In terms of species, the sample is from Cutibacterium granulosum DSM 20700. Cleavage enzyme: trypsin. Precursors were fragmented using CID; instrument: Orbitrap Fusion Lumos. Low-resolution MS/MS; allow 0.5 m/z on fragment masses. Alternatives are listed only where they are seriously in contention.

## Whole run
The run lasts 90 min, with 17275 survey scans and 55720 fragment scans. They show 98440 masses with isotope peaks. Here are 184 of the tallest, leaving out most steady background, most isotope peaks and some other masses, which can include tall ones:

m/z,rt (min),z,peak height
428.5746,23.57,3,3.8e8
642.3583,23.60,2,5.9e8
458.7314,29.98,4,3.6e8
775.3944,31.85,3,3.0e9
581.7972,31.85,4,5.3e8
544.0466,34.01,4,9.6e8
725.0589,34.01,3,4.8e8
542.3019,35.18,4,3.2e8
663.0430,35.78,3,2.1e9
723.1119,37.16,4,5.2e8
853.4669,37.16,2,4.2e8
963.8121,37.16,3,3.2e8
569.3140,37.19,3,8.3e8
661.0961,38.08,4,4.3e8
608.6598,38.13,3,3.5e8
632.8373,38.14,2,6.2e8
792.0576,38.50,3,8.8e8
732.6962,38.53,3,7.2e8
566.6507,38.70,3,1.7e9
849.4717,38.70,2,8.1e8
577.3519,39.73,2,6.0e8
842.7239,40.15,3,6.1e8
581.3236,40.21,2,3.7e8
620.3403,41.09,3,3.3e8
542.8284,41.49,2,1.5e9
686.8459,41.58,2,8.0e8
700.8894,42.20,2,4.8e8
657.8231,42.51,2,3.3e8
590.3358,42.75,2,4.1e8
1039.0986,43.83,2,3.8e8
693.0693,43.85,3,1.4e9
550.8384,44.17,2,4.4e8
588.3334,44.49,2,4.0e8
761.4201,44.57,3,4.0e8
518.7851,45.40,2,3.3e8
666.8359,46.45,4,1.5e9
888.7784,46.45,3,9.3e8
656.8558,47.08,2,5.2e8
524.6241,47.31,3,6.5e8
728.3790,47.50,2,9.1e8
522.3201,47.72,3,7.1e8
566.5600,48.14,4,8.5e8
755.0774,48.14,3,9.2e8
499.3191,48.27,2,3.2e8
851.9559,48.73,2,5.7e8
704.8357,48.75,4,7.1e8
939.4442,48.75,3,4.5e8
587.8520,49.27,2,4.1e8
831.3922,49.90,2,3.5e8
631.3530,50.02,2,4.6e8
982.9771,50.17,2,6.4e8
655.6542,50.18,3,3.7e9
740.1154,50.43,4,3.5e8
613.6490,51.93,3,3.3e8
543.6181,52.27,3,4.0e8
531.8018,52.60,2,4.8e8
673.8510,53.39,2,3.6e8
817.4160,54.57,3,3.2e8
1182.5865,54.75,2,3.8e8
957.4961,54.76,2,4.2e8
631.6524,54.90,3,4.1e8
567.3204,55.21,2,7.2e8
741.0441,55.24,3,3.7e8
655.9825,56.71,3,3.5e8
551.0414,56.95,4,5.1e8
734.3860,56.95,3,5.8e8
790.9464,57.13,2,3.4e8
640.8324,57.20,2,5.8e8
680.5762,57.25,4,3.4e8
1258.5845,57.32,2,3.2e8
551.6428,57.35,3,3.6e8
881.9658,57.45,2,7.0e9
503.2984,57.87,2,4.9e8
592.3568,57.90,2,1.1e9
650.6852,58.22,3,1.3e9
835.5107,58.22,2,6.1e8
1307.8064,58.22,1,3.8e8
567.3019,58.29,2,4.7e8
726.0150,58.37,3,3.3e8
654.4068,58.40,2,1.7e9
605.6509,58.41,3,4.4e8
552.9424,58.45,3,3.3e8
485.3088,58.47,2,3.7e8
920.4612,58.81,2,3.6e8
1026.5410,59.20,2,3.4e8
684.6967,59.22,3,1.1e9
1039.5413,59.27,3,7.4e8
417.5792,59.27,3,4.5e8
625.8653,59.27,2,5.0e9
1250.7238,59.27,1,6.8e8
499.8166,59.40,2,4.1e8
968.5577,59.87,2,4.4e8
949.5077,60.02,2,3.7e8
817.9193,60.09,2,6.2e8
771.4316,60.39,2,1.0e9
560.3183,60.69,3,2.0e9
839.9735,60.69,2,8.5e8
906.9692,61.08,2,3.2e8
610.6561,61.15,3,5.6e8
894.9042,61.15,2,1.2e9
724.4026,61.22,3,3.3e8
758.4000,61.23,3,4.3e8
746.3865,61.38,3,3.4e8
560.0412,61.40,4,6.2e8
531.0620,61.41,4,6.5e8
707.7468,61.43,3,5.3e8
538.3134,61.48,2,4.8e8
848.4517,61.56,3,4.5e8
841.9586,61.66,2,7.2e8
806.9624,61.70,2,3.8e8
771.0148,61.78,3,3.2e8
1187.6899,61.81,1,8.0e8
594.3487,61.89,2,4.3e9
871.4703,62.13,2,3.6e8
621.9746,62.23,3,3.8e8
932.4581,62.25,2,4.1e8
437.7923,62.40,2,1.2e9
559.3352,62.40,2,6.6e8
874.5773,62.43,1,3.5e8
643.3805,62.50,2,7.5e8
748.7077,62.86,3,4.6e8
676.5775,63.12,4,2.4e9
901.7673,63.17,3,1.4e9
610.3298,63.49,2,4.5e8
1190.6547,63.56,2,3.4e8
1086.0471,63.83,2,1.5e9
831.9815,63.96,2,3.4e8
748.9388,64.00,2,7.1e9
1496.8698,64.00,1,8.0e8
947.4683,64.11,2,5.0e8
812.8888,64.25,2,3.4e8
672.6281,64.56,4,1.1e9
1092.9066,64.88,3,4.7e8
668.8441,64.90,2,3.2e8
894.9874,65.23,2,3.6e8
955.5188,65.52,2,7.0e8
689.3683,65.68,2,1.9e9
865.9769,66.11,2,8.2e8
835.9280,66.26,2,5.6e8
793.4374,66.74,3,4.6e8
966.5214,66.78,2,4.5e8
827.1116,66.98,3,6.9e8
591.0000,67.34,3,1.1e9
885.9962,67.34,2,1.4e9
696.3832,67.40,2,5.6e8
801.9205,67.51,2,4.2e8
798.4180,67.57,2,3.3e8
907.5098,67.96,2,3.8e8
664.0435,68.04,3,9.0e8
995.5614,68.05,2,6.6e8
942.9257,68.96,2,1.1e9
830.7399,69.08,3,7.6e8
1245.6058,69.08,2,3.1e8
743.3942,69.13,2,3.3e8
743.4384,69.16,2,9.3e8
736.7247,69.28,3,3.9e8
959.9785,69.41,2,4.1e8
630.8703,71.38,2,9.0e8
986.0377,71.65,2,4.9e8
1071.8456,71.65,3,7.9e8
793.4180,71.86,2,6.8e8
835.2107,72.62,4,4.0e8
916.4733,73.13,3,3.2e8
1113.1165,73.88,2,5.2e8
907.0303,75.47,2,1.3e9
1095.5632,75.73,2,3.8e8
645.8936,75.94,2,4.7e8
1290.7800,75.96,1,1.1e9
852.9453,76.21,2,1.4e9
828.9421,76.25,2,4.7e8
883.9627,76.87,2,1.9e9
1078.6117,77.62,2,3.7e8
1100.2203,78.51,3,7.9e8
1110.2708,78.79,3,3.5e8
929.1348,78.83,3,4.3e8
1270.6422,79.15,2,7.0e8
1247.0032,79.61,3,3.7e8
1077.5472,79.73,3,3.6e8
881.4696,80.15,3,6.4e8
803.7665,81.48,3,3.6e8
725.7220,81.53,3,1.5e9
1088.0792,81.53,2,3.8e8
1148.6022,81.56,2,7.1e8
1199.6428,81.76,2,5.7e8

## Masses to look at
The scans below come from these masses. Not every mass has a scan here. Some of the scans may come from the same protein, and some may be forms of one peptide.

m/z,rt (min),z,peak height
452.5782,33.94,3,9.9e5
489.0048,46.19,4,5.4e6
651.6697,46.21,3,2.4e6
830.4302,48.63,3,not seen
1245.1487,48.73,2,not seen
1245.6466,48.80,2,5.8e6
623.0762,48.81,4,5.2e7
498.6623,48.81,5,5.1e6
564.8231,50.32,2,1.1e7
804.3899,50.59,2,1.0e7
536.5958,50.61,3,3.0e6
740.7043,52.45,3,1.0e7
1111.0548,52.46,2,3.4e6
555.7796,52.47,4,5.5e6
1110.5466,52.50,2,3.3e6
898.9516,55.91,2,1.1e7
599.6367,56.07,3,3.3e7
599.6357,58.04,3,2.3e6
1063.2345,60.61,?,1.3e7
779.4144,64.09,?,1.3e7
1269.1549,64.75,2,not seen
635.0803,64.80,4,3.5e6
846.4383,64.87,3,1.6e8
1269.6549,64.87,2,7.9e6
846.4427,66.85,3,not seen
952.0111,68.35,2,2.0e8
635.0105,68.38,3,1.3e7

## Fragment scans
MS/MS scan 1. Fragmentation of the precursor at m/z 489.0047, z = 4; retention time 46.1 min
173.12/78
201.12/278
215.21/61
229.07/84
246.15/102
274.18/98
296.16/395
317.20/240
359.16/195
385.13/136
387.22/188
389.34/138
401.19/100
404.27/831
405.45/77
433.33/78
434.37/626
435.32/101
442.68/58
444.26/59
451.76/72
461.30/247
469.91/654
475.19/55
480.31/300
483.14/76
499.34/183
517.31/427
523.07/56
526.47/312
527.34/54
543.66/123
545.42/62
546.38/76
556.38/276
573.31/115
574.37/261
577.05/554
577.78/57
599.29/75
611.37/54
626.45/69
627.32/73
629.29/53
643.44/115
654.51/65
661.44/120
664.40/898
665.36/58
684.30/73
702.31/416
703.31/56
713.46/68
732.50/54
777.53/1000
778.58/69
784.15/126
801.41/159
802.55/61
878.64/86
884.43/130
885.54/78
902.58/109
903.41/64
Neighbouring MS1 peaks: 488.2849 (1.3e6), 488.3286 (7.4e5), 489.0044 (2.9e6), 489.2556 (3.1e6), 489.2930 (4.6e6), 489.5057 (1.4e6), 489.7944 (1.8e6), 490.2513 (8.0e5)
Potential peptides: {"ASDIGEEVTLAGWVGHRR": 0.99}
Source protein: Aspartate--tRNA(Asp/Asn) ligase (aspS, A0A9X5LU67)
Labelled peaks:
ion	m/z
a3	246.15
b3	274.18
a4	359.16
y10+++	385.13
b4	387.22
y7++	434.37
b5	444.26
b9++	451.76
y8++	469.91
b10-H2O++	499.34
y9++	526.47
b11++	543.66
b6	573.31
y10++	577.05
y11++	626.45
b7-H2O	684.30
b7	702.31
b7 iso1	703.31
y14++	784.15
b8	801.41
b8 iso1	802.55
b9-H2O	884.43
b9-H2O iso1	885.54
b9	902.58
b9 iso1	903.41

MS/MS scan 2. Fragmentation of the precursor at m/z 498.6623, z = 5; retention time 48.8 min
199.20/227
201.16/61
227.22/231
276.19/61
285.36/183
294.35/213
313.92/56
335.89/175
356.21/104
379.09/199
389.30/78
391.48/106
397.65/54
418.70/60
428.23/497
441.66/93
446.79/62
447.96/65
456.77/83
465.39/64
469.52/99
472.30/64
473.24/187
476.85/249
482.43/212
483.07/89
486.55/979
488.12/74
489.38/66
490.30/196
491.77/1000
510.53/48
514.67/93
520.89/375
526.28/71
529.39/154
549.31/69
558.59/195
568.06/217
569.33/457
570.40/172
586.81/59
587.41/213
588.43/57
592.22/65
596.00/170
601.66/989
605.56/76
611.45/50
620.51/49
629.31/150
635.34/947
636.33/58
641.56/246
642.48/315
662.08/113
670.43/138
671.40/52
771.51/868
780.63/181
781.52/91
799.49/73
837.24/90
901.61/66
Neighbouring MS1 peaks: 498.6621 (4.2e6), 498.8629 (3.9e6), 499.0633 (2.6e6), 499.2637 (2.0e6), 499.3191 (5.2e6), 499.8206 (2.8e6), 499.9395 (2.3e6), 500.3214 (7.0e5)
Potential peptides: {"IREVLDRHDFYDIETPTLTR": 0.99}
Source protein: Aspartate--tRNA(Asp/Asn) ligase (aspS, A0A9X5LU67)
Labelled peaks:
ion	m/z
y2	276.19
y5++	294.35
y3	389.30
b10+++	428.23
b7++	441.66
y4-H2O	472.30
y4-NH3	473.24
b11+++	482.43
y4	490.30
b8++	510.53
b12+++	520.89
b13+++	558.59
b9++	568.06
y5	587.41
y5 iso1	588.43
b14+++	601.66
b5	611.45
b15+++	635.34
b10++	641.56
y6-H2O	670.43
b12-H2O++	771.51
b12++	780.63
y7-H2O	799.49
b13++	837.24
b14++	901.61

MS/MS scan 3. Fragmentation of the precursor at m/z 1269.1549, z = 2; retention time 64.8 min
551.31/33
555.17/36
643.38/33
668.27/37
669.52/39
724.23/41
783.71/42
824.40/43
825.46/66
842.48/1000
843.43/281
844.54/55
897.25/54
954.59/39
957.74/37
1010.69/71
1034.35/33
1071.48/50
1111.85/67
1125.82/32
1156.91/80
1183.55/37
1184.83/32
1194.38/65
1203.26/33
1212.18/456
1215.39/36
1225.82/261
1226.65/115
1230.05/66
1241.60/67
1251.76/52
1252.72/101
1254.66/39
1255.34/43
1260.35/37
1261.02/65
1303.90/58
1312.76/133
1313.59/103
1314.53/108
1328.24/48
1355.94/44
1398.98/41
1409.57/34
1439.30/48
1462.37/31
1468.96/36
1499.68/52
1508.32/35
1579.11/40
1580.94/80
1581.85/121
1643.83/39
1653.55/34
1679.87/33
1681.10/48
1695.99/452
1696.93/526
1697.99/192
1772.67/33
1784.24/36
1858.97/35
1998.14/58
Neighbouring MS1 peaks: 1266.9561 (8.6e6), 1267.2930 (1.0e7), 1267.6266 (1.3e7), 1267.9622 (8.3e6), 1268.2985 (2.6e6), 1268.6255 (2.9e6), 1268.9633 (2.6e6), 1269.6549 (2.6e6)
Potential peptides: {"DASGLAQVVIRDEILDSSGAHDLR": 0.90}
Source protein: Aspartate--tRNA(Asp/Asn) ligase (aspS, A0A9X5LU67)
Labelled peaks:
ion	m/z
b7	643.38
y8-NH3	825.46
y8	842.48
y8 iso1	843.43
b10	954.59
y11	1183.55
b12	1225.82
b12 iso1	1226.65
parent-H2O++	1260.35
y12	1312.76
y12 iso1	1313.59
b15	1580.94
y15-NH3	1679.87
b16	1695.99
y15	1696.93
y15 iso1	1697.99
b20	1998.14

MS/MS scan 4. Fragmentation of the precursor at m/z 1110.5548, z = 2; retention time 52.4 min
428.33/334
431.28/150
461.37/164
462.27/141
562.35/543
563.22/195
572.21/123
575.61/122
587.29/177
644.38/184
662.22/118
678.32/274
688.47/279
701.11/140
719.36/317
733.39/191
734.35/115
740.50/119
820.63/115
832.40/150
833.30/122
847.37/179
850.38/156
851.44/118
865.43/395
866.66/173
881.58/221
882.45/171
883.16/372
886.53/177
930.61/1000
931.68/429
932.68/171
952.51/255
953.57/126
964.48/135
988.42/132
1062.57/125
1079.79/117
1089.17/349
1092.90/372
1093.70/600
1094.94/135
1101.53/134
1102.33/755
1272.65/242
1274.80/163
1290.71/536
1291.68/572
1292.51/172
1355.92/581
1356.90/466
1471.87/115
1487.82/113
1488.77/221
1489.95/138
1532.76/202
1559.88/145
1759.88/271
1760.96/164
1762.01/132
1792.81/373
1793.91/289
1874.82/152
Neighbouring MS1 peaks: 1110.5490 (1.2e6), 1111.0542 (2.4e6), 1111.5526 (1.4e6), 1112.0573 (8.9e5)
Potential peptides: {"EVLDRHDFYDIETPTLTR": 0.90}
Source protein: Aspartate--tRNA(Asp/Asn) ligase (aspS, A0A9X5LU67)
Labelled peaks:
ion	m/z
y5	587.29
y11++	678.32
y6	688.47
b6-NH3	733.39
b6-NH3 iso1	734.35
b7	865.43
y8	930.61
y8 iso1	931.68
parent-H2O++	1101.53
b10-H2O	1272.65
b10	1290.71
y11	1355.92
y11 iso1	1356.90
b12	1532.76

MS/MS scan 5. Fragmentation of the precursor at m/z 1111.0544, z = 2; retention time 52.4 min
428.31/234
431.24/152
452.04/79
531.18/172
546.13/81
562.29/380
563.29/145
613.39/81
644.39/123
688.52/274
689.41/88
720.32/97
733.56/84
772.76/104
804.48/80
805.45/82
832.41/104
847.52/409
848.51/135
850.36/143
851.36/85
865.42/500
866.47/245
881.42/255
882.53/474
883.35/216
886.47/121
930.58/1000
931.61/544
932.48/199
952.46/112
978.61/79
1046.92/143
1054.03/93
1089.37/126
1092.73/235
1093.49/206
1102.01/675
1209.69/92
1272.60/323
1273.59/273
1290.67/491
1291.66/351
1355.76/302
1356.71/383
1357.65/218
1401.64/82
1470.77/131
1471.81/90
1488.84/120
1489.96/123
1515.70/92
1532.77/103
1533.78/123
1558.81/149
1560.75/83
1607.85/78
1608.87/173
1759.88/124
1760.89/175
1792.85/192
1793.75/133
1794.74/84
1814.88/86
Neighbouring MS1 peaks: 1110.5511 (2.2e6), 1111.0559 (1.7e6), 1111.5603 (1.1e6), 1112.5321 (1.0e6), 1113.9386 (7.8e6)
Potential peptides: {"EVLDRHDFYDIETPTLTR via the M+1 peak": 0.90}
Source protein: Aspartate--tRNA(Asp/Asn) ligase (aspS, A0A9X5LU67)
Labelled peaks:
ion	m/z
b5	613.39
y6	688.52
y6 iso1	689.41
b6-NH3	733.56
y13++	804.48
b7-H2O	847.52
b7	865.42
b7 iso1	866.47
y14++	882.53
y8	930.58
y8 iso1	931.61
parent-H2O++	1102.01
b10-H2O	1272.60
b10	1290.67
b10 iso1	1291.66
y11	1355.76
y12	1470.77
y12 iso1	1471.81
b12-NH3	1515.70
b12	1532.77
y13	1607.85
b15-NH3	1814.88

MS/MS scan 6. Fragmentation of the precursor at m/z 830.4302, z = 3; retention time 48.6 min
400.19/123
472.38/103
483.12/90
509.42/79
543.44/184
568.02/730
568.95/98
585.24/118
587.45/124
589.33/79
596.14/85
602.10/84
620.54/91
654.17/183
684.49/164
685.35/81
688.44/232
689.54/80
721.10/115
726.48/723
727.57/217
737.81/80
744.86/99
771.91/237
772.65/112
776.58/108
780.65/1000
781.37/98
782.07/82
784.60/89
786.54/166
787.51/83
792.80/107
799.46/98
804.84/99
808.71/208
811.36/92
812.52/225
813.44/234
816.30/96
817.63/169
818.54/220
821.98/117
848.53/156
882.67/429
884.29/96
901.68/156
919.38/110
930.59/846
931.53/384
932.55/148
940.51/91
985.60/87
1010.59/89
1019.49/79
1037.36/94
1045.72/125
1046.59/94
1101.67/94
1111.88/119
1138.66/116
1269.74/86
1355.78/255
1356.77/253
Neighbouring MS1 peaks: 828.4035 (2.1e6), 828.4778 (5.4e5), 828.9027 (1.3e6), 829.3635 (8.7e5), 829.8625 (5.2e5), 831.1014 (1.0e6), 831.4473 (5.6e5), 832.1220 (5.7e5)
Same neutral mass as scan 2, in a different charge state and at about the same time. Recurring here: scan 2's b9++, b12++, b14++ and y5.
Potential peptides: {"IREVLDRHDFYDIETPTLTR": 0.90}
Source protein: Aspartate--tRNA(Asp/Asn) ligase (aspS, A0A9X5LU67)
Labelled peaks:
ion	m/z
y4-H2O	472.38
b9++	568.02
y5	587.45
y6	688.44
y6 iso1	689.54
b6	726.48
b6 iso1	727.57
b12++	780.65
y7	817.63
y14++ or b7	882.67
b14++	901.68
y8	930.59
y8 iso1	931.53
b8	1019.49
y9	1045.72
y9 iso1	1046.59
y11	1355.78
y11 iso1	1356.77

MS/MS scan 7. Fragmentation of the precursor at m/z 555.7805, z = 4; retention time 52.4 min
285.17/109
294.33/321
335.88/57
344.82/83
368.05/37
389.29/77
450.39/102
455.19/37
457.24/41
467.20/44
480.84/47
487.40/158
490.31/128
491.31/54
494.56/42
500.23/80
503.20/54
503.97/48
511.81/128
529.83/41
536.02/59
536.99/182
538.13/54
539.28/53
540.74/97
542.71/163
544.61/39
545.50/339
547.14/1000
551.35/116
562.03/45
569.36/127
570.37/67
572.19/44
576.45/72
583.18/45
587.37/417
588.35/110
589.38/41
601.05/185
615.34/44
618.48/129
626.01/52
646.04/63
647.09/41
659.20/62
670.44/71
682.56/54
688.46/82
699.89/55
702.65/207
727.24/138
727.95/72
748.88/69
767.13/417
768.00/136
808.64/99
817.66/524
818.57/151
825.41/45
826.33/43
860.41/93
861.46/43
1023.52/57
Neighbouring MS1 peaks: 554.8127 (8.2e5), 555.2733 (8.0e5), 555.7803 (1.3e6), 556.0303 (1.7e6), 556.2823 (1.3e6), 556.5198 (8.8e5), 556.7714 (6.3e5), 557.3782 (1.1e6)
Against scan 6, this peptide measures about 269.18 Da lighter. Shared peaks include scan 6's y5 and y6. Shifted by that mass, divided by the ion's charge: scan 6's b6 to 457.24 (b4 here), b12++ to 646.04 (b10++ here), b14++ to 767.13 (b12++ here).
Potential peptides: {"EVLDRHDFYDIETPTLTR": 0.99}
Source protein: Aspartate--tRNA(Asp/Asn) ligase (aspS, A0A9X5LU67)
Labelled peaks:
ion	m/z
y5++	294.33
y6++	344.82
y3	389.29
b4	457.24
y4	490.31
y4 iso1	491.31
b12+++	511.81
y13+++	536.99
b13+++	545.50
parent-H2O++++	551.35
y5-H2O	569.36
y5	587.37
b10++	646.04
y6-H2O	670.44
y6	688.46
b11++	702.65
b12++	767.13
b13-H2O++	808.64
b13++ or y7	817.66
b17++	1023.52

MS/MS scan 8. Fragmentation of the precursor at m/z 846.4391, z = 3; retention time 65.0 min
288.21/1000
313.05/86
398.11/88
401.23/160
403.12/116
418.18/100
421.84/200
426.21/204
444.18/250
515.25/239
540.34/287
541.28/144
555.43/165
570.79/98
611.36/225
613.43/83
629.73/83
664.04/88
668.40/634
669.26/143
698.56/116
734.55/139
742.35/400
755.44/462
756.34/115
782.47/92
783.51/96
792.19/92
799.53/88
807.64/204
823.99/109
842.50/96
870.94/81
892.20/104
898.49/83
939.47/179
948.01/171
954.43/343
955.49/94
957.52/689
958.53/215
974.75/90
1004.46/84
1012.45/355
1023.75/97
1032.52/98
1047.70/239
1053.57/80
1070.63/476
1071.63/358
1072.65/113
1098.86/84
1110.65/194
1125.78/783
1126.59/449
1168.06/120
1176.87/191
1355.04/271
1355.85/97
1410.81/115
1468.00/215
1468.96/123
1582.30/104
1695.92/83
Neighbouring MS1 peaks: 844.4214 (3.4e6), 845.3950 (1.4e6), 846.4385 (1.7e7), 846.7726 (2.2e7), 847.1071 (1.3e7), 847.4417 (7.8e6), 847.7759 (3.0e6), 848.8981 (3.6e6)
The same neutral mass as scan 3, at another charge and at about the same time. The peaks in common include scan 3's b10, b16 and y8.
Potential peptides: {"DASGLAQVVIRDEILDSSGAHDLR": 0.99}
Source protein: Aspartate--tRNA(Asp/Asn) ligase (aspS, A0A9X5LU67)
Labelled peaks:
ion	m/z
y2	288.21
y3	403.12
b5-H2O	426.21
b5	444.18
b6	515.25
y4	540.34
y5	611.36
b12++	613.43
y6	668.40
y6 iso1	669.26
b14++	734.55
b8	742.35
y7	755.44
y7 iso1	756.34
y14-H2O++	783.51
y8	842.50
b17++	892.20
y16++	898.49
y9-H2O	939.47
y17++	948.01
b10	954.43
b10 iso1	955.49
y9	957.52
y9 iso1	958.53
y18++	1012.45
y19++	1047.70
y10-NH3	1053.57
y10	1070.63
y10 iso1	1071.63
b11	1110.65
b22++	1125.78
b16	1695.92

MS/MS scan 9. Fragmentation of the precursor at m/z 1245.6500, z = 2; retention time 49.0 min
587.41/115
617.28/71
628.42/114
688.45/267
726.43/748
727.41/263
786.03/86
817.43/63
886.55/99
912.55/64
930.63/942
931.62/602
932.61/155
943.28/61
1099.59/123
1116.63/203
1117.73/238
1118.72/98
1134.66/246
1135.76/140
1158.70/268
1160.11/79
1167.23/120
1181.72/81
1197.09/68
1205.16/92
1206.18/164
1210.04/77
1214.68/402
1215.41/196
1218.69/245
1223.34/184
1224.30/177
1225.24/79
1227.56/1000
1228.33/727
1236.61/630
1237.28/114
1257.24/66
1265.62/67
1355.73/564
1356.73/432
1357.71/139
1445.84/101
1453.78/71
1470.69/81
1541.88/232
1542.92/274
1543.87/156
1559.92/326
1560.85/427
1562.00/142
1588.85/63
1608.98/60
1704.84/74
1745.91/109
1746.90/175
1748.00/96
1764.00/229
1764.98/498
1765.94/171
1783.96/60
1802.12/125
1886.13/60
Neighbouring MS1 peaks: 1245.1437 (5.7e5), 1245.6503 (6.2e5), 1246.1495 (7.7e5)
Potential peptides: {"IREVLDRHDFYDIETPTLTR via the M+1 peak": 0.90}
Source protein: Aspartate--tRNA(Asp/Asn) ligase (aspS, A0A9X5LU67)
Labelled peaks:
ion	m/z
y5	587.41
y6	688.45
b6	726.43
b6 iso1	727.41
y7	817.43
y8-H2O	912.55
y8	930.63
y8 iso1	931.62
b9-H2O	1116.63
b9-NH3	1117.73
b9-NH3 iso1	1118.72
b9	1134.66
b9 iso1	1135.76
parent-H2O++	1236.61
y11	1355.73
y11 iso1	1356.73
y12-NH3	1453.78
y12	1470.69
b12-H2O	1541.88
b12	1559.92
y14-H2O	1745.91
y14-NH3	1746.90
y14-NH3 iso1	1748.00
y14	1764.00
b14-H2O	1783.96
b15-NH3	1886.13

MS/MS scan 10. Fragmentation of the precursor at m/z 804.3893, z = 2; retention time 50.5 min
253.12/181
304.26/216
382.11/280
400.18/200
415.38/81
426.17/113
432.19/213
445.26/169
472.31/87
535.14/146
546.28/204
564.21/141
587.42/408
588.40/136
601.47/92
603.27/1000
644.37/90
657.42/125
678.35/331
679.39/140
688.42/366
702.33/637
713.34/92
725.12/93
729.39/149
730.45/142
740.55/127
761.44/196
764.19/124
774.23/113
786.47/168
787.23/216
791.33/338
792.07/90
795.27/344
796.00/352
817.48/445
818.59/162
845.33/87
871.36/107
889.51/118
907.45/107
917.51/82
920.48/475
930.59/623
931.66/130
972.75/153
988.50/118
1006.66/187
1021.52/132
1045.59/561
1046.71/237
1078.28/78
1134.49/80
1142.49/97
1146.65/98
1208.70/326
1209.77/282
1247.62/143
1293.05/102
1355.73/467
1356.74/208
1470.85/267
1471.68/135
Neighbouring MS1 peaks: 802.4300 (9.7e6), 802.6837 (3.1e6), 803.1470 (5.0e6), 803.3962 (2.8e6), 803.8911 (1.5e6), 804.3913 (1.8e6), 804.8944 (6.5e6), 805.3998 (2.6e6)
Relative to scan 4, the neutral mass is about 612.33 Da lighter. Recurring here: that scan's y5, y6, y8 and y11. Shifted by that mass: scan 4's b7 to 253.12 (b2 here), b10 to 678.35 (b5 here), b12 to 920.48 (b7 here).
Potential peptides: {"HDFYDIETPTLTR": 0.99}
Source protein: Aspartate--tRNA(Asp/Asn) ligase (aspS, A0A9X5LU67)
Labelled peaks:
ion	m/z
b2	253.12
b3-H2O	382.11
b3	400.18
y4-H2O	472.31
y5	587.42
y5 iso1	588.40
b5	678.35
b5 iso1	679.39
y6	688.42
b6	791.33
parent-H2O++	795.27
y7	817.48
y7 iso1	818.59
b7	920.48
y8	930.59
y8 iso1	931.66
b8	1021.52
y9	1045.59
y9 iso1	1046.71
y10	1208.70
y10 iso1	1209.77
y11	1355.73
y11 iso1	1356.74
y12	1470.85
y12 iso1	1471.68

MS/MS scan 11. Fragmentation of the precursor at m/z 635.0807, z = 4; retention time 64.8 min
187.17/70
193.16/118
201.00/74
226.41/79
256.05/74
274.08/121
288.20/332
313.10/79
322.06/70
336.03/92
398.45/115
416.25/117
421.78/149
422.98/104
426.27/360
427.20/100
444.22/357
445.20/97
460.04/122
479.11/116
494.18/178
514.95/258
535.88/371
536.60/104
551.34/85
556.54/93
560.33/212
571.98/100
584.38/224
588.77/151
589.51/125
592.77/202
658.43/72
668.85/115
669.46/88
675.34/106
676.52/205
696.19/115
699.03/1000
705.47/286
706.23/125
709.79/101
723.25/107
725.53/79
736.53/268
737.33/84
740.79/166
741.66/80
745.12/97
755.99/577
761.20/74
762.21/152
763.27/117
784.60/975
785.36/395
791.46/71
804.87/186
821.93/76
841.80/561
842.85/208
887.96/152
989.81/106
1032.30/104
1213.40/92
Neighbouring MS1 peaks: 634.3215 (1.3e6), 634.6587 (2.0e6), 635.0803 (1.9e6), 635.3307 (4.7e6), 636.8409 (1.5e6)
Potential peptides: {"DASGLAQVVIRDEILDSSGAHDLR": 0.99}
Source protein: Aspartate--tRNA(Asp/Asn) ligase (aspS, A0A9X5LU67)
Labelled peaks:
ion	m/z
b2	187.17
b3-H2O	256.05
b3	274.08
y2	288.20
b4-H2O	313.10
a5	416.25
b5-H2O	426.27
b5-H2O iso1	427.20
b5	444.22
b5 iso1	445.20
y10++	535.88
y18+++	675.34
y19+++	699.03
y13-H2O++	705.47
y20+++	736.53
y22+++	784.60

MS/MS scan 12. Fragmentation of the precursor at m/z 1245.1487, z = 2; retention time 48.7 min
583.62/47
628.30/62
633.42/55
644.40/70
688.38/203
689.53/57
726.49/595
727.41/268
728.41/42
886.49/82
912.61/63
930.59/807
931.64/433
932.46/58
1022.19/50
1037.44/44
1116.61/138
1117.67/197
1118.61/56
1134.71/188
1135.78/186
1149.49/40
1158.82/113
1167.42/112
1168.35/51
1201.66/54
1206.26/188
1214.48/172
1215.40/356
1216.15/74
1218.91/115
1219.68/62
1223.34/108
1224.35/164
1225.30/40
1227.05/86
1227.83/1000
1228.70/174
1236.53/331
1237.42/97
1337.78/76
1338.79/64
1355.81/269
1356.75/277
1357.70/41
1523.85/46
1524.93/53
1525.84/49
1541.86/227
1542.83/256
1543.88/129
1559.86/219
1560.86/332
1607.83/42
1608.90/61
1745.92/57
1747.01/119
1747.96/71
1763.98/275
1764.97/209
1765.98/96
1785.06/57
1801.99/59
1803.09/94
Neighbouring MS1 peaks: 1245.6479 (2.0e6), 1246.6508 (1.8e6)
The same neutral mass as scan 6, in a different charge state and at about the same time. Recurring here: that scan's b6, y6, y8 and y11.
Potential peptides: {"IREVLDRHDFYDIETPTLTR": 0.90}
Source protein: Aspartate--tRNA(Asp/Asn) ligase (aspS, A0A9X5LU67)
Labelled peaks:
ion	m/z
a5	583.62
y6	688.38
y6 iso1	689.53
b6	726.49
b6 iso1	727.41
y8-H2O	912.61
y8	930.59
y8 iso1	931.64
b9-H2O	1116.61
b9-NH3	1117.67
b9-NH3 iso1	1118.61
b9	1134.71
parent-H2O++	1236.53
y11-H2O	1337.78
y11	1355.81
y11 iso1	1356.75
b12-H2O	1541.86
b12-NH3	1542.83
b12-NH3 iso1	1543.88
b12	1559.86
y13	1607.83
y14-H2O	1745.92
y14-NH3	1747.01
y14-NH3 iso1	1747.96
y14	1763.98
y14 iso1	1764.97
b14-NH3	1785.06
b14	1801.99

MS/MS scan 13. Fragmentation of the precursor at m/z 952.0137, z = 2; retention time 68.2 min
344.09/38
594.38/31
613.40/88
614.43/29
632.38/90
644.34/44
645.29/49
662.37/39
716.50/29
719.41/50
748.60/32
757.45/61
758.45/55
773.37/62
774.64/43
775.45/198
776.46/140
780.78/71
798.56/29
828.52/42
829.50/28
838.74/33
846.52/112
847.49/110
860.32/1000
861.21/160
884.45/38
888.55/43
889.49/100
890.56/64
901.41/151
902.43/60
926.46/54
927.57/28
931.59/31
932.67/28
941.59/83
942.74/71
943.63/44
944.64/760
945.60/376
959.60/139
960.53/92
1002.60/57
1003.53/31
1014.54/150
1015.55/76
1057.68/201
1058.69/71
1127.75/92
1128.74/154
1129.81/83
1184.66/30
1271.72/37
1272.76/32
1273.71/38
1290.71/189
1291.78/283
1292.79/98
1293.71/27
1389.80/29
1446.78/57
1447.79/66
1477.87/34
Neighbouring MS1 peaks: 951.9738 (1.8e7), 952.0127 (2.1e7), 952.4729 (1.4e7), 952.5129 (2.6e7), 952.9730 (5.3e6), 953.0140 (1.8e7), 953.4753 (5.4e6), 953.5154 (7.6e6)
Potential peptides: {"LAPGSWYALPQSPQLFK": 0.99}
Source protein: Aspartate--tRNA(Asp/Asn) ligase (aspS, A0A9X5LU67)
Labelled peaks:
ion	m/z
b6-H2O	594.38
y5	632.38
y6	719.41
b7-H2O	757.45
b7	775.45
b8-H2O	828.52
b8	846.52
y7	847.49
y15++	860.32
a9	931.59
b9-H2O	941.59
y8	944.64
y8 iso1	945.60
b9	959.60
b9 iso1	960.53
y9	1057.68
y9 iso1	1058.69
y10	1128.74
y10 iso1	1129.81
b11	1184.66
b12	1271.72
b12 iso1	1272.76
y11-H2O	1273.71
y11	1291.78
y11 iso1	1292.79
y12	1477.87

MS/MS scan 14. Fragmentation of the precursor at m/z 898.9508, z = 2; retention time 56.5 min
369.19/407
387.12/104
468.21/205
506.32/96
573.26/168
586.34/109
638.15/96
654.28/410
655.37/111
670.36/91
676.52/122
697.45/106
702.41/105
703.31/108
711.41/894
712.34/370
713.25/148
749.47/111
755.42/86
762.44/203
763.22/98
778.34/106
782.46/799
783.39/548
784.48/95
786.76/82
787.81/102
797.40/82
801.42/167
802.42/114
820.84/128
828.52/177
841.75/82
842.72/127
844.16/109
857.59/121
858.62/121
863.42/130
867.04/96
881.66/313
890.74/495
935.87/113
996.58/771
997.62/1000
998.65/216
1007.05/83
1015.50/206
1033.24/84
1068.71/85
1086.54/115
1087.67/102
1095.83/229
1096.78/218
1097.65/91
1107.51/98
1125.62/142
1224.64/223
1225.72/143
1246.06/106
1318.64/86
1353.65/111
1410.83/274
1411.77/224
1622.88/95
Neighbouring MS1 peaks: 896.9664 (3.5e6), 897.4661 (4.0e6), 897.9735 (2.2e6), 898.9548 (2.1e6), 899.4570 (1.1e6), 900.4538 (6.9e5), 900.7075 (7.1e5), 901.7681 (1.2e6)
Against scan 1, this peptide measures about 156.10 Da lighter. Recurring here: that scan's b4, b6, b7 and b8.
Potential peptides: {"ASDIGEEVTLAGWVGHR": 0.99}
Source protein: Aspartate--tRNA(Asp/Asn) ligase (aspS, A0A9X5LU67)
Labelled peaks:
ion	m/z
y3	369.19
b4	387.12
y4	468.21
b6	573.26
y5	654.28
y5 iso1	655.37
b7	702.41
y6	711.41
y6 iso1	712.34
y14++	762.44
y7	782.46
b8	801.42
y16++	863.42
y9	996.58
b10	1015.50
b11	1086.54
b12-H2O	1125.62
y11	1224.64
y11 iso1	1225.72
y12	1353.65
y13	1410.83
y13 iso1	1411.77
b16	1622.88

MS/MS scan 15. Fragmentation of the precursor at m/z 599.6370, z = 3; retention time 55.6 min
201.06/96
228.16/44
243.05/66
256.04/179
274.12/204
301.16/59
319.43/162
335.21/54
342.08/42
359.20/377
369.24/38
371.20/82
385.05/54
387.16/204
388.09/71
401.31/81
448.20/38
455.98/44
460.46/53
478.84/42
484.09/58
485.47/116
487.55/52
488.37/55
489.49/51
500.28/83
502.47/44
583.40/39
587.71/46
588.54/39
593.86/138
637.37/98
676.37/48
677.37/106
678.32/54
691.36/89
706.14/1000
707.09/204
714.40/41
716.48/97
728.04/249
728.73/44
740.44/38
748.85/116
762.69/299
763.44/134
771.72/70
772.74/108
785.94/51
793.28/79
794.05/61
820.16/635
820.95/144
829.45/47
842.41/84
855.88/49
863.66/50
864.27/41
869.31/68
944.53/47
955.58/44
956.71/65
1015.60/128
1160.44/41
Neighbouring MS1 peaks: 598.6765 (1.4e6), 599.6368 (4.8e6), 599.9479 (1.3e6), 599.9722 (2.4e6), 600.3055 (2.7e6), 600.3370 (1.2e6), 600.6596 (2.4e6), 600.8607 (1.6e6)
Same neutral mass as scan 14, in a different charge state. The peaks in common include scan 14's b4, b10, y14++ and y16++.
Potential peptides: {"ASDIGEEVTLAGWVGHR": 0.99}
Source protein: Aspartate--tRNA(Asp/Asn) ligase (aspS, A0A9X5LU67)
Labelled peaks:
ion	m/z
b3-H2O	256.04
b3	274.12
a4	359.20
b4	387.16
b4 iso1	388.09
b8++	401.31
y8++	448.20
parent-H2O+++	593.86
y5-NH3	637.37
y12++	677.37
y13++	706.14
y14++	762.69
y15++	820.16
y16++	863.66
b10	1015.60

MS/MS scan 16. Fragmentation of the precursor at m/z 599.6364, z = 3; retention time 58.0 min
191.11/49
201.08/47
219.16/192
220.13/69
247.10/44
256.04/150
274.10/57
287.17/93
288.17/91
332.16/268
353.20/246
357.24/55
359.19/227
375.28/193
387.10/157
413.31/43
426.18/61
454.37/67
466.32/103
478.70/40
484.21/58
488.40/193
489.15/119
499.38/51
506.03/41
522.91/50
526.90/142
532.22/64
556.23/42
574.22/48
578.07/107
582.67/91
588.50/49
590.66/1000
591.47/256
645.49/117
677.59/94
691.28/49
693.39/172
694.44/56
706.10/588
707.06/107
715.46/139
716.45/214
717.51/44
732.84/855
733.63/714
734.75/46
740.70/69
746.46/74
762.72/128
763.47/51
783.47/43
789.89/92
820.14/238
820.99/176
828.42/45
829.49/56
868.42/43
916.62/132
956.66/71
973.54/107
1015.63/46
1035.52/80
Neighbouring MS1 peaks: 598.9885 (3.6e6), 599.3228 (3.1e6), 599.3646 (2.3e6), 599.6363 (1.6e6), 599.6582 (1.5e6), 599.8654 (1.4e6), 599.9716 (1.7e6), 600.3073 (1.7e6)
Same neutral mass as scan 14, in a different charge state, but 2 min later. Recurring here: that scan's b4, b10 and y14++.
Potential peptides: {"ASDIGEEVTLAGWVGHR": 0.90}
Source protein: Aspartate--tRNA(Asp/Asn) ligase (aspS, A0A9X5LU67)
Labelled peaks:
ion	m/z
b3-H2O	256.04
b3	274.10
a4	359.19
b4	387.10
b5-H2O	426.18
y12++	677.59
y6-H2O	693.39
y6-H2O iso1	694.44
y13++	706.10
y14++	762.72
y15++	820.14
b10	1015.63

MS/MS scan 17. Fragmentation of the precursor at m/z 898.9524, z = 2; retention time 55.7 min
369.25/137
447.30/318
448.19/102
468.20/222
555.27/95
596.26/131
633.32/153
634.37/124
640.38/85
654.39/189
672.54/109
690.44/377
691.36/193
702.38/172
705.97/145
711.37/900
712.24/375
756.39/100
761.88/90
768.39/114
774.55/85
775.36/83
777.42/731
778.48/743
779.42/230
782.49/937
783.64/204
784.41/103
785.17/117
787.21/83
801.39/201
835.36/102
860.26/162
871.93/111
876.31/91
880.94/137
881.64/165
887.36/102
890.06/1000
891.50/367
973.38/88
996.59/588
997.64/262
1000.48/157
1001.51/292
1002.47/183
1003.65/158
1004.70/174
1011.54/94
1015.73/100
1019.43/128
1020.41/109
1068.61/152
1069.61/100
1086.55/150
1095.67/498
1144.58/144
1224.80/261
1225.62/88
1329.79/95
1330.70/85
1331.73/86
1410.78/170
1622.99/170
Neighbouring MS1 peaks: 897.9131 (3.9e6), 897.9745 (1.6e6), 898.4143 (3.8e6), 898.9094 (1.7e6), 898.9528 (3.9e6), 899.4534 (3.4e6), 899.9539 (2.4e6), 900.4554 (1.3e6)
The same precursor as scan 14. Shared peaks include scan 14's b16, y4, y5, y6, y7, y9, y11 and y13.
Potential peptides: {"ASDIGEEVTLAGWVGHR": 0.99}
Source protein: Aspartate--tRNA(Asp/Asn) ligase (aspS, A0A9X5LU67)
Labelled peaks:
ion	m/z
y3 or b4-H2O	369.25
y4	468.20
b6-H2O	555.27
y5	654.39
b7	702.38
y13++	705.97
y6	711.37
y6 iso1	712.24
y7	782.49
y7 iso1	783.64
b8	801.39
parent-H2O++	890.06
y9	996.59
y9 iso1	997.64
b11-H2O	1068.61
b11-H2O iso1	1069.61
b11	1086.55
y10	1095.67
y11	1224.80
y11 iso1	1225.62
b13	1329.79
b13 iso1	1330.70
y13	1410.78
b16	1622.99

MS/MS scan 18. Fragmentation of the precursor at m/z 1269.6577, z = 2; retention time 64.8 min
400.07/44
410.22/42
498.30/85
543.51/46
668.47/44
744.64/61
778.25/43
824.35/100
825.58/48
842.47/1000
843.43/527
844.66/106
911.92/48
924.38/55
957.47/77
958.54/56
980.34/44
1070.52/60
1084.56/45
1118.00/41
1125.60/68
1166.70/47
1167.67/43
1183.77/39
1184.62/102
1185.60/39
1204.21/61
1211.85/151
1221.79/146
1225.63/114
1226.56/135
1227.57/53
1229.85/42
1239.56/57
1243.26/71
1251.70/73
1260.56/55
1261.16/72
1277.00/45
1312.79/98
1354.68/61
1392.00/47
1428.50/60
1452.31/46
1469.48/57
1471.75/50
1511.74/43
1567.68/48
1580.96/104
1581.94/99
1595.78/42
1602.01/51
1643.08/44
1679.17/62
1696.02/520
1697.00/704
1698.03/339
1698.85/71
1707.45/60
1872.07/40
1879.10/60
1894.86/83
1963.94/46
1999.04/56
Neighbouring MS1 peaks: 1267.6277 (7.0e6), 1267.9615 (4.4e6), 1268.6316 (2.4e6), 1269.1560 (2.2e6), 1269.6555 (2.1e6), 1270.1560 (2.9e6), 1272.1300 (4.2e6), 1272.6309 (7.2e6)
Potential peptides: {"DASGLAQVVIRDEILDSSGAHDLR via the M+1 peak": 0.90}
Source protein: Aspartate--tRNA(Asp/Asn) ligase (aspS, A0A9X5LU67)
Labelled peaks:
ion	m/z
b6-NH3	498.30
y6	668.47
b9-NH3 or y8-H2O	824.35
y8	842.47
y8 iso1	843.43
y9	957.47
y9 iso1	958.54
y10	1070.52
y11-NH3	1166.70
y11-NH3 iso1	1167.67
y11	1183.77
y23++	1211.85
b12	1225.63
y12	1312.79
b13	1354.68
b15	1580.96
b15 iso1	1581.94
b16	1696.02
y15	1697.00
y15 iso1	1698.03
y17	1894.86

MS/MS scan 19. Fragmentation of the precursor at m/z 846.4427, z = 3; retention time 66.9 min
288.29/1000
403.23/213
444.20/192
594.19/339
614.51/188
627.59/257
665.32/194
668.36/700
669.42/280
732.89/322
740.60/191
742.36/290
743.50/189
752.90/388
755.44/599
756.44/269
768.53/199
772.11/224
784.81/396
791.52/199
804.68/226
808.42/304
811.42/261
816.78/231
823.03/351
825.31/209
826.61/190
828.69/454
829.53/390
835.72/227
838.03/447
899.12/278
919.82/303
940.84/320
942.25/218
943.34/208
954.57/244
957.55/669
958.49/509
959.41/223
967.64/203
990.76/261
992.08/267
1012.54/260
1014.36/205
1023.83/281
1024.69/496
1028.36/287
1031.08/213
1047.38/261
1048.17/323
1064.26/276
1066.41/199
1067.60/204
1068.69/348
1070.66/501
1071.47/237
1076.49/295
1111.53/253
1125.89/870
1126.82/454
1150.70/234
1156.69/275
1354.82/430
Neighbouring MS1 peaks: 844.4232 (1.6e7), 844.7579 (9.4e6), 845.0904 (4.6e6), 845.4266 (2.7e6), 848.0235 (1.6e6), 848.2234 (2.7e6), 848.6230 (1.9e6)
The same precursor as scan 8, but 2 min later. Recurring here: that scan's b10, b22++, y2, y3, y6, y7, y9 and y10.
Potential peptides: {"DASGLAQVVIRDEILDSSGAHDLR": 0.90}
Source protein: Aspartate--tRNA(Asp/Asn) ligase (aspS, A0A9X5LU67)
Labelled peaks:
ion	m/z
y2	288.29
y3	403.23
b5	444.20
y6	668.36
y6 iso1	669.42
b8	742.36
y7	755.44
y7 iso1	756.44
y22+++	784.81
y23+++	808.42
b10	954.57
y9	957.55
y9 iso1	958.49
b20-H2O++	990.76
y10	1070.66
y10 iso1	1071.47
b22++	1125.89
b13	1354.82

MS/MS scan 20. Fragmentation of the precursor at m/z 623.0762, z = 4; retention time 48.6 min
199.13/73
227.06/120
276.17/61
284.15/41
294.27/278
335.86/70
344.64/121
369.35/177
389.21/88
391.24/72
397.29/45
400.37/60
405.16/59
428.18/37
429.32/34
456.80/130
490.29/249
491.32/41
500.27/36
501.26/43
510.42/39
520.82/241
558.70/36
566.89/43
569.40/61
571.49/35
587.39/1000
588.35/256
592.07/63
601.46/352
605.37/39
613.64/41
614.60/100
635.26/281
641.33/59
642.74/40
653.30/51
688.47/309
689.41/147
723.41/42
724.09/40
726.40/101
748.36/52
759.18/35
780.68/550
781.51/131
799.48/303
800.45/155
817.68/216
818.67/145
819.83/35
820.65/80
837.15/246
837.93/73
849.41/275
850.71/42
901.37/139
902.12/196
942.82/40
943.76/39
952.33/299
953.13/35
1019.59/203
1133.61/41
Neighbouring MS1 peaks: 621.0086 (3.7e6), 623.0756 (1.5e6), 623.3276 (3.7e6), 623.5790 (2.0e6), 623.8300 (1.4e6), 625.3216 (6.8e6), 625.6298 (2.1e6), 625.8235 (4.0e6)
Same neutral mass as scan 2, at another charge and at about the same time. Recurring here: that scan's b14++, b14+++, b15+++, y2, y3, y4, y5 and y5++.
Potential peptides: {"IREVLDRHDFYDIETPTLTR": 0.99}
Source protein: Aspartate--tRNA(Asp/Asn) ligase (aspS, A0A9X5LU67)
Labelled peaks:
ion	m/z
y2	276.17
y5++	294.27
y6++	344.64
y3	389.21
y4	490.29
y4 iso1	491.32
b8++	510.42
b12+++	520.82
y5-H2O	569.40
y5	587.39
y5 iso1	588.35
b14+++	601.46
b15+++	635.26
b10++	641.33
y6	688.47
y6 iso1	689.41
b6	726.40
b12++	780.68
y7-H2O	799.48
b13++	837.15
b14++	901.37
b15++	952.33
b8	1019.59

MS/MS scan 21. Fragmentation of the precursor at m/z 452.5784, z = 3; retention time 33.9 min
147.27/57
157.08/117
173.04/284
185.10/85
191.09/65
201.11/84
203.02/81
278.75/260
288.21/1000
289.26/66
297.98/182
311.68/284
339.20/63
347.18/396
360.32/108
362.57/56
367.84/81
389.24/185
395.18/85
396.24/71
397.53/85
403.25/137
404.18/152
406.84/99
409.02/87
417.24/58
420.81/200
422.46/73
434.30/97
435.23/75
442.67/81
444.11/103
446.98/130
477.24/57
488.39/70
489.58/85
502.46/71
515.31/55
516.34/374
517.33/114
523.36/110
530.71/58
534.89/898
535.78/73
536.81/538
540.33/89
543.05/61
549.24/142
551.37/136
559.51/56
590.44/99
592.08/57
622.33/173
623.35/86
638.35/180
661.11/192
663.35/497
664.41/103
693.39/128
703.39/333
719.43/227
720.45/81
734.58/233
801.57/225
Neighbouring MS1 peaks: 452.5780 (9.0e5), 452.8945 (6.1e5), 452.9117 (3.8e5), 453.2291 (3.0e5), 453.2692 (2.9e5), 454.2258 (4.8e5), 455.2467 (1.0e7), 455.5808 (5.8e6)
Potential peptides: {"RDHGGVAFIDLR": 0.99}
Source protein: Aspartate--tRNA(Asp/Asn) ligase (aspS, A0A9X5LU67)
Labelled peaks:
ion	m/z
y2	288.21
b6++	311.68
b7++	347.18
y6++	367.84
y3	403.25
y7++	417.24
b8++	420.81
b9++	477.24
y4	516.34
y4 iso1	517.33
b5	523.36
b10++	534.89
y10++	543.05
b6	622.33
b6 iso1	623.35
y5	663.35
y5 iso1	664.41
b7	693.39
y6	734.58

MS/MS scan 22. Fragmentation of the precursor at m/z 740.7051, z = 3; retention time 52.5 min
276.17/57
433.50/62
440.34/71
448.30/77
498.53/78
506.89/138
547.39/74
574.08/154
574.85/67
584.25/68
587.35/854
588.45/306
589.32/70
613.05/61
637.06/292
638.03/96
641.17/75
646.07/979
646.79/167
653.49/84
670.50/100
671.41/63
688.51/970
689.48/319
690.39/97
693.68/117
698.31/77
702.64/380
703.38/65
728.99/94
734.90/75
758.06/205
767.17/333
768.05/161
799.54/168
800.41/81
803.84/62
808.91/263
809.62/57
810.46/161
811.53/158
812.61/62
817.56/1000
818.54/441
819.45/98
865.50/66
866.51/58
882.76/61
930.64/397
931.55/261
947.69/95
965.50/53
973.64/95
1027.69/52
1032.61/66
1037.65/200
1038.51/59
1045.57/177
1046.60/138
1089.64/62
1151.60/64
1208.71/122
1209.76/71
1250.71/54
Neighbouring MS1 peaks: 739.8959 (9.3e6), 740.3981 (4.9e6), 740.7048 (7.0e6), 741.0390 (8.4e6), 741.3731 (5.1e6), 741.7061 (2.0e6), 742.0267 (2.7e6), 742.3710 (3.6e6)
The same neutral mass as scan 7, in a different charge state and at about the same time. Recurring here: that scan's b10++, b11++, b12++, y5 and y6.
Potential peptides: {"EVLDRHDFYDIETPTLTR": 0.99}
Source protein: Aspartate--tRNA(Asp/Asn) ligase (aspS, A0A9X5LU67)
Labelled peaks:
ion	m/z
y2	276.17
b7++	433.50
b8++	506.89
y5	587.35
b10-H2O++	637.06
b10++	646.07
y6-H2O	670.50
y6	688.51
y6 iso1	689.48
b11++	702.64
b12-H2O++	758.06
b12++	767.17
y7-H2O	799.54
y7-H2O iso1	800.41
y7	817.56
y7 iso1	818.54
b7	865.50
y14++	882.76
y8	930.64
y8 iso1	931.55
y9-H2O	1027.69
y9	1045.57
y9 iso1	1046.60
y10	1208.71
y10 iso1	1209.76

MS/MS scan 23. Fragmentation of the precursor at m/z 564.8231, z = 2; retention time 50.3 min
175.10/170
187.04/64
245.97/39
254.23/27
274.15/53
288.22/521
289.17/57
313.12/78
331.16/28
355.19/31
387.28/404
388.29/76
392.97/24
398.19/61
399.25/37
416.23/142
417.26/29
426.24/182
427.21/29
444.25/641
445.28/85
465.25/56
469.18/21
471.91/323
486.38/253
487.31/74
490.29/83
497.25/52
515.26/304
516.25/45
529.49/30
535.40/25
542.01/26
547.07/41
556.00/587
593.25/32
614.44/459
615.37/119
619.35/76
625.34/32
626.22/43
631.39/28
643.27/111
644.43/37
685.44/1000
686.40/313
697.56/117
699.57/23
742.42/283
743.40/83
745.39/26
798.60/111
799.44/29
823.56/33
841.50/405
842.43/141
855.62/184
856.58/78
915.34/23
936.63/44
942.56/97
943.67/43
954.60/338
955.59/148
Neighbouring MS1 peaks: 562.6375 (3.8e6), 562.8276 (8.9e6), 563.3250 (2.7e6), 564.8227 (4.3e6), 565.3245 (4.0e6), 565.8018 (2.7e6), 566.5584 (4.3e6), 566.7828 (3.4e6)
Against scan 11, the neutral mass is about 1408.66 Da lighter. Shared peaks include scan 11's b2, b3, b5 and y2.
Potential peptides: {"DASGLAQVVIR": 0.99}
Source protein: Aspartate--tRNA(Asp/Asn) ligase (aspS, A0A9X5LU67)
Labelled peaks:
ion	m/z
y1	175.10
b2	187.04
b3	274.15
y2	288.22
b4-H2O	313.12
b4	331.16
y3	387.28
y3 iso1	388.29
a5	416.23
b5-H2O	426.24
b5-H2O iso1	427.21
b5	444.25
b5 iso1	445.28
y9++	471.91
y4	486.38
b6-H2O	497.25
b6	515.26
b6 iso1	516.25
parent-H2O++	556.00
y5	614.44
y5 iso1	615.37
b7-H2O	625.34
b7-NH3	626.22
b7	643.27
b7 iso1	644.43
y6	685.44
y6 iso1	686.40
b8	742.42
b8 iso1	743.40
y7	798.60
y7 iso1	799.44
b9-H2O	823.56
b9	841.50
b9 iso1	842.43
y8	855.62
y8 iso1	856.58
b10-H2O	936.63
y9	942.56
y9 iso1	943.67
b10	954.60
b10 iso1	955.59

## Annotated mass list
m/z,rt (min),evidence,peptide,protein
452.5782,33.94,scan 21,RDHGGVAFIDLR,aspS
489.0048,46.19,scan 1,ASDIGEEVTLAGWVGHRR,aspS
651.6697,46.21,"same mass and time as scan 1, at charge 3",ASDIGEEVTLAGWVGHRR,aspS
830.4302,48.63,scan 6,IREVLDRHDFYDIETPTLTR,aspS
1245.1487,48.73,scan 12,IREVLDRHDFYDIETPTLTR,aspS
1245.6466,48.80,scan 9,IREVLDRHDFYDIETPTLTR via the M+1 peak,aspS
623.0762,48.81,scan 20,IREVLDRHDFYDIETPTLTR,aspS
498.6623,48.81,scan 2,IREVLDRHDFYDIETPTLTR,aspS
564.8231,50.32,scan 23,DASGLAQVVIR,aspS
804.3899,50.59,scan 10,HDFYDIETPTLTR,aspS
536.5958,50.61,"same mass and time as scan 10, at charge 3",HDFYDIETPTLTR,aspS
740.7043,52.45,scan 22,EVLDRHDFYDIETPTLTR,aspS
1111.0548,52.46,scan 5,EVLDRHDFYDIETPTLTR via the M+1 peak,aspS
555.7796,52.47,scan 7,EVLDRHDFYDIETPTLTR,aspS
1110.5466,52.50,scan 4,EVLDRHDFYDIETPTLTR,aspS
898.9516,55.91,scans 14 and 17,ASDIGEEVTLAGWVGHR,aspS
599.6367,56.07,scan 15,ASDIGEEVTLAGWVGHR,aspS
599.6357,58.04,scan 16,ASDIGEEVTLAGWVGHR,aspS
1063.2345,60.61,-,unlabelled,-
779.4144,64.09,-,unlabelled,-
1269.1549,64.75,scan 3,DASGLAQVVIRDEILDSSGAHDLR,aspS
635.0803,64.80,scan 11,DASGLAQVVIRDEILDSSGAHDLR,aspS
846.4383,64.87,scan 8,DASGLAQVVIRDEILDSSGAHDLR,aspS
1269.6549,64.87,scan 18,DASGLAQVVIRDEILDSSGAHDLR via the M+1 peak,aspS
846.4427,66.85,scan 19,DASGLAQVVIRDEILDSSGAHDLR,aspS
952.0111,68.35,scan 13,LAPGSWYALPQSPQLFK,aspS
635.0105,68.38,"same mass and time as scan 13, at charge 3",LAPGSWYALPQSPQLFK,aspS

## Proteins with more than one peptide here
- Scans 1, 2, 3, 4, 5, 6, 7, 8, 9, 10, 11, 12, 13, 14, 15, 16, 17, 18, 19, 20, 21, 22 and 23: 9 peptides of Aspartate--tRNA(Asp/Asn) ligase (aspS, A0A9X5LU67). These scans cover residues 12-64, 150-169 and 184-200 of its 603 residues.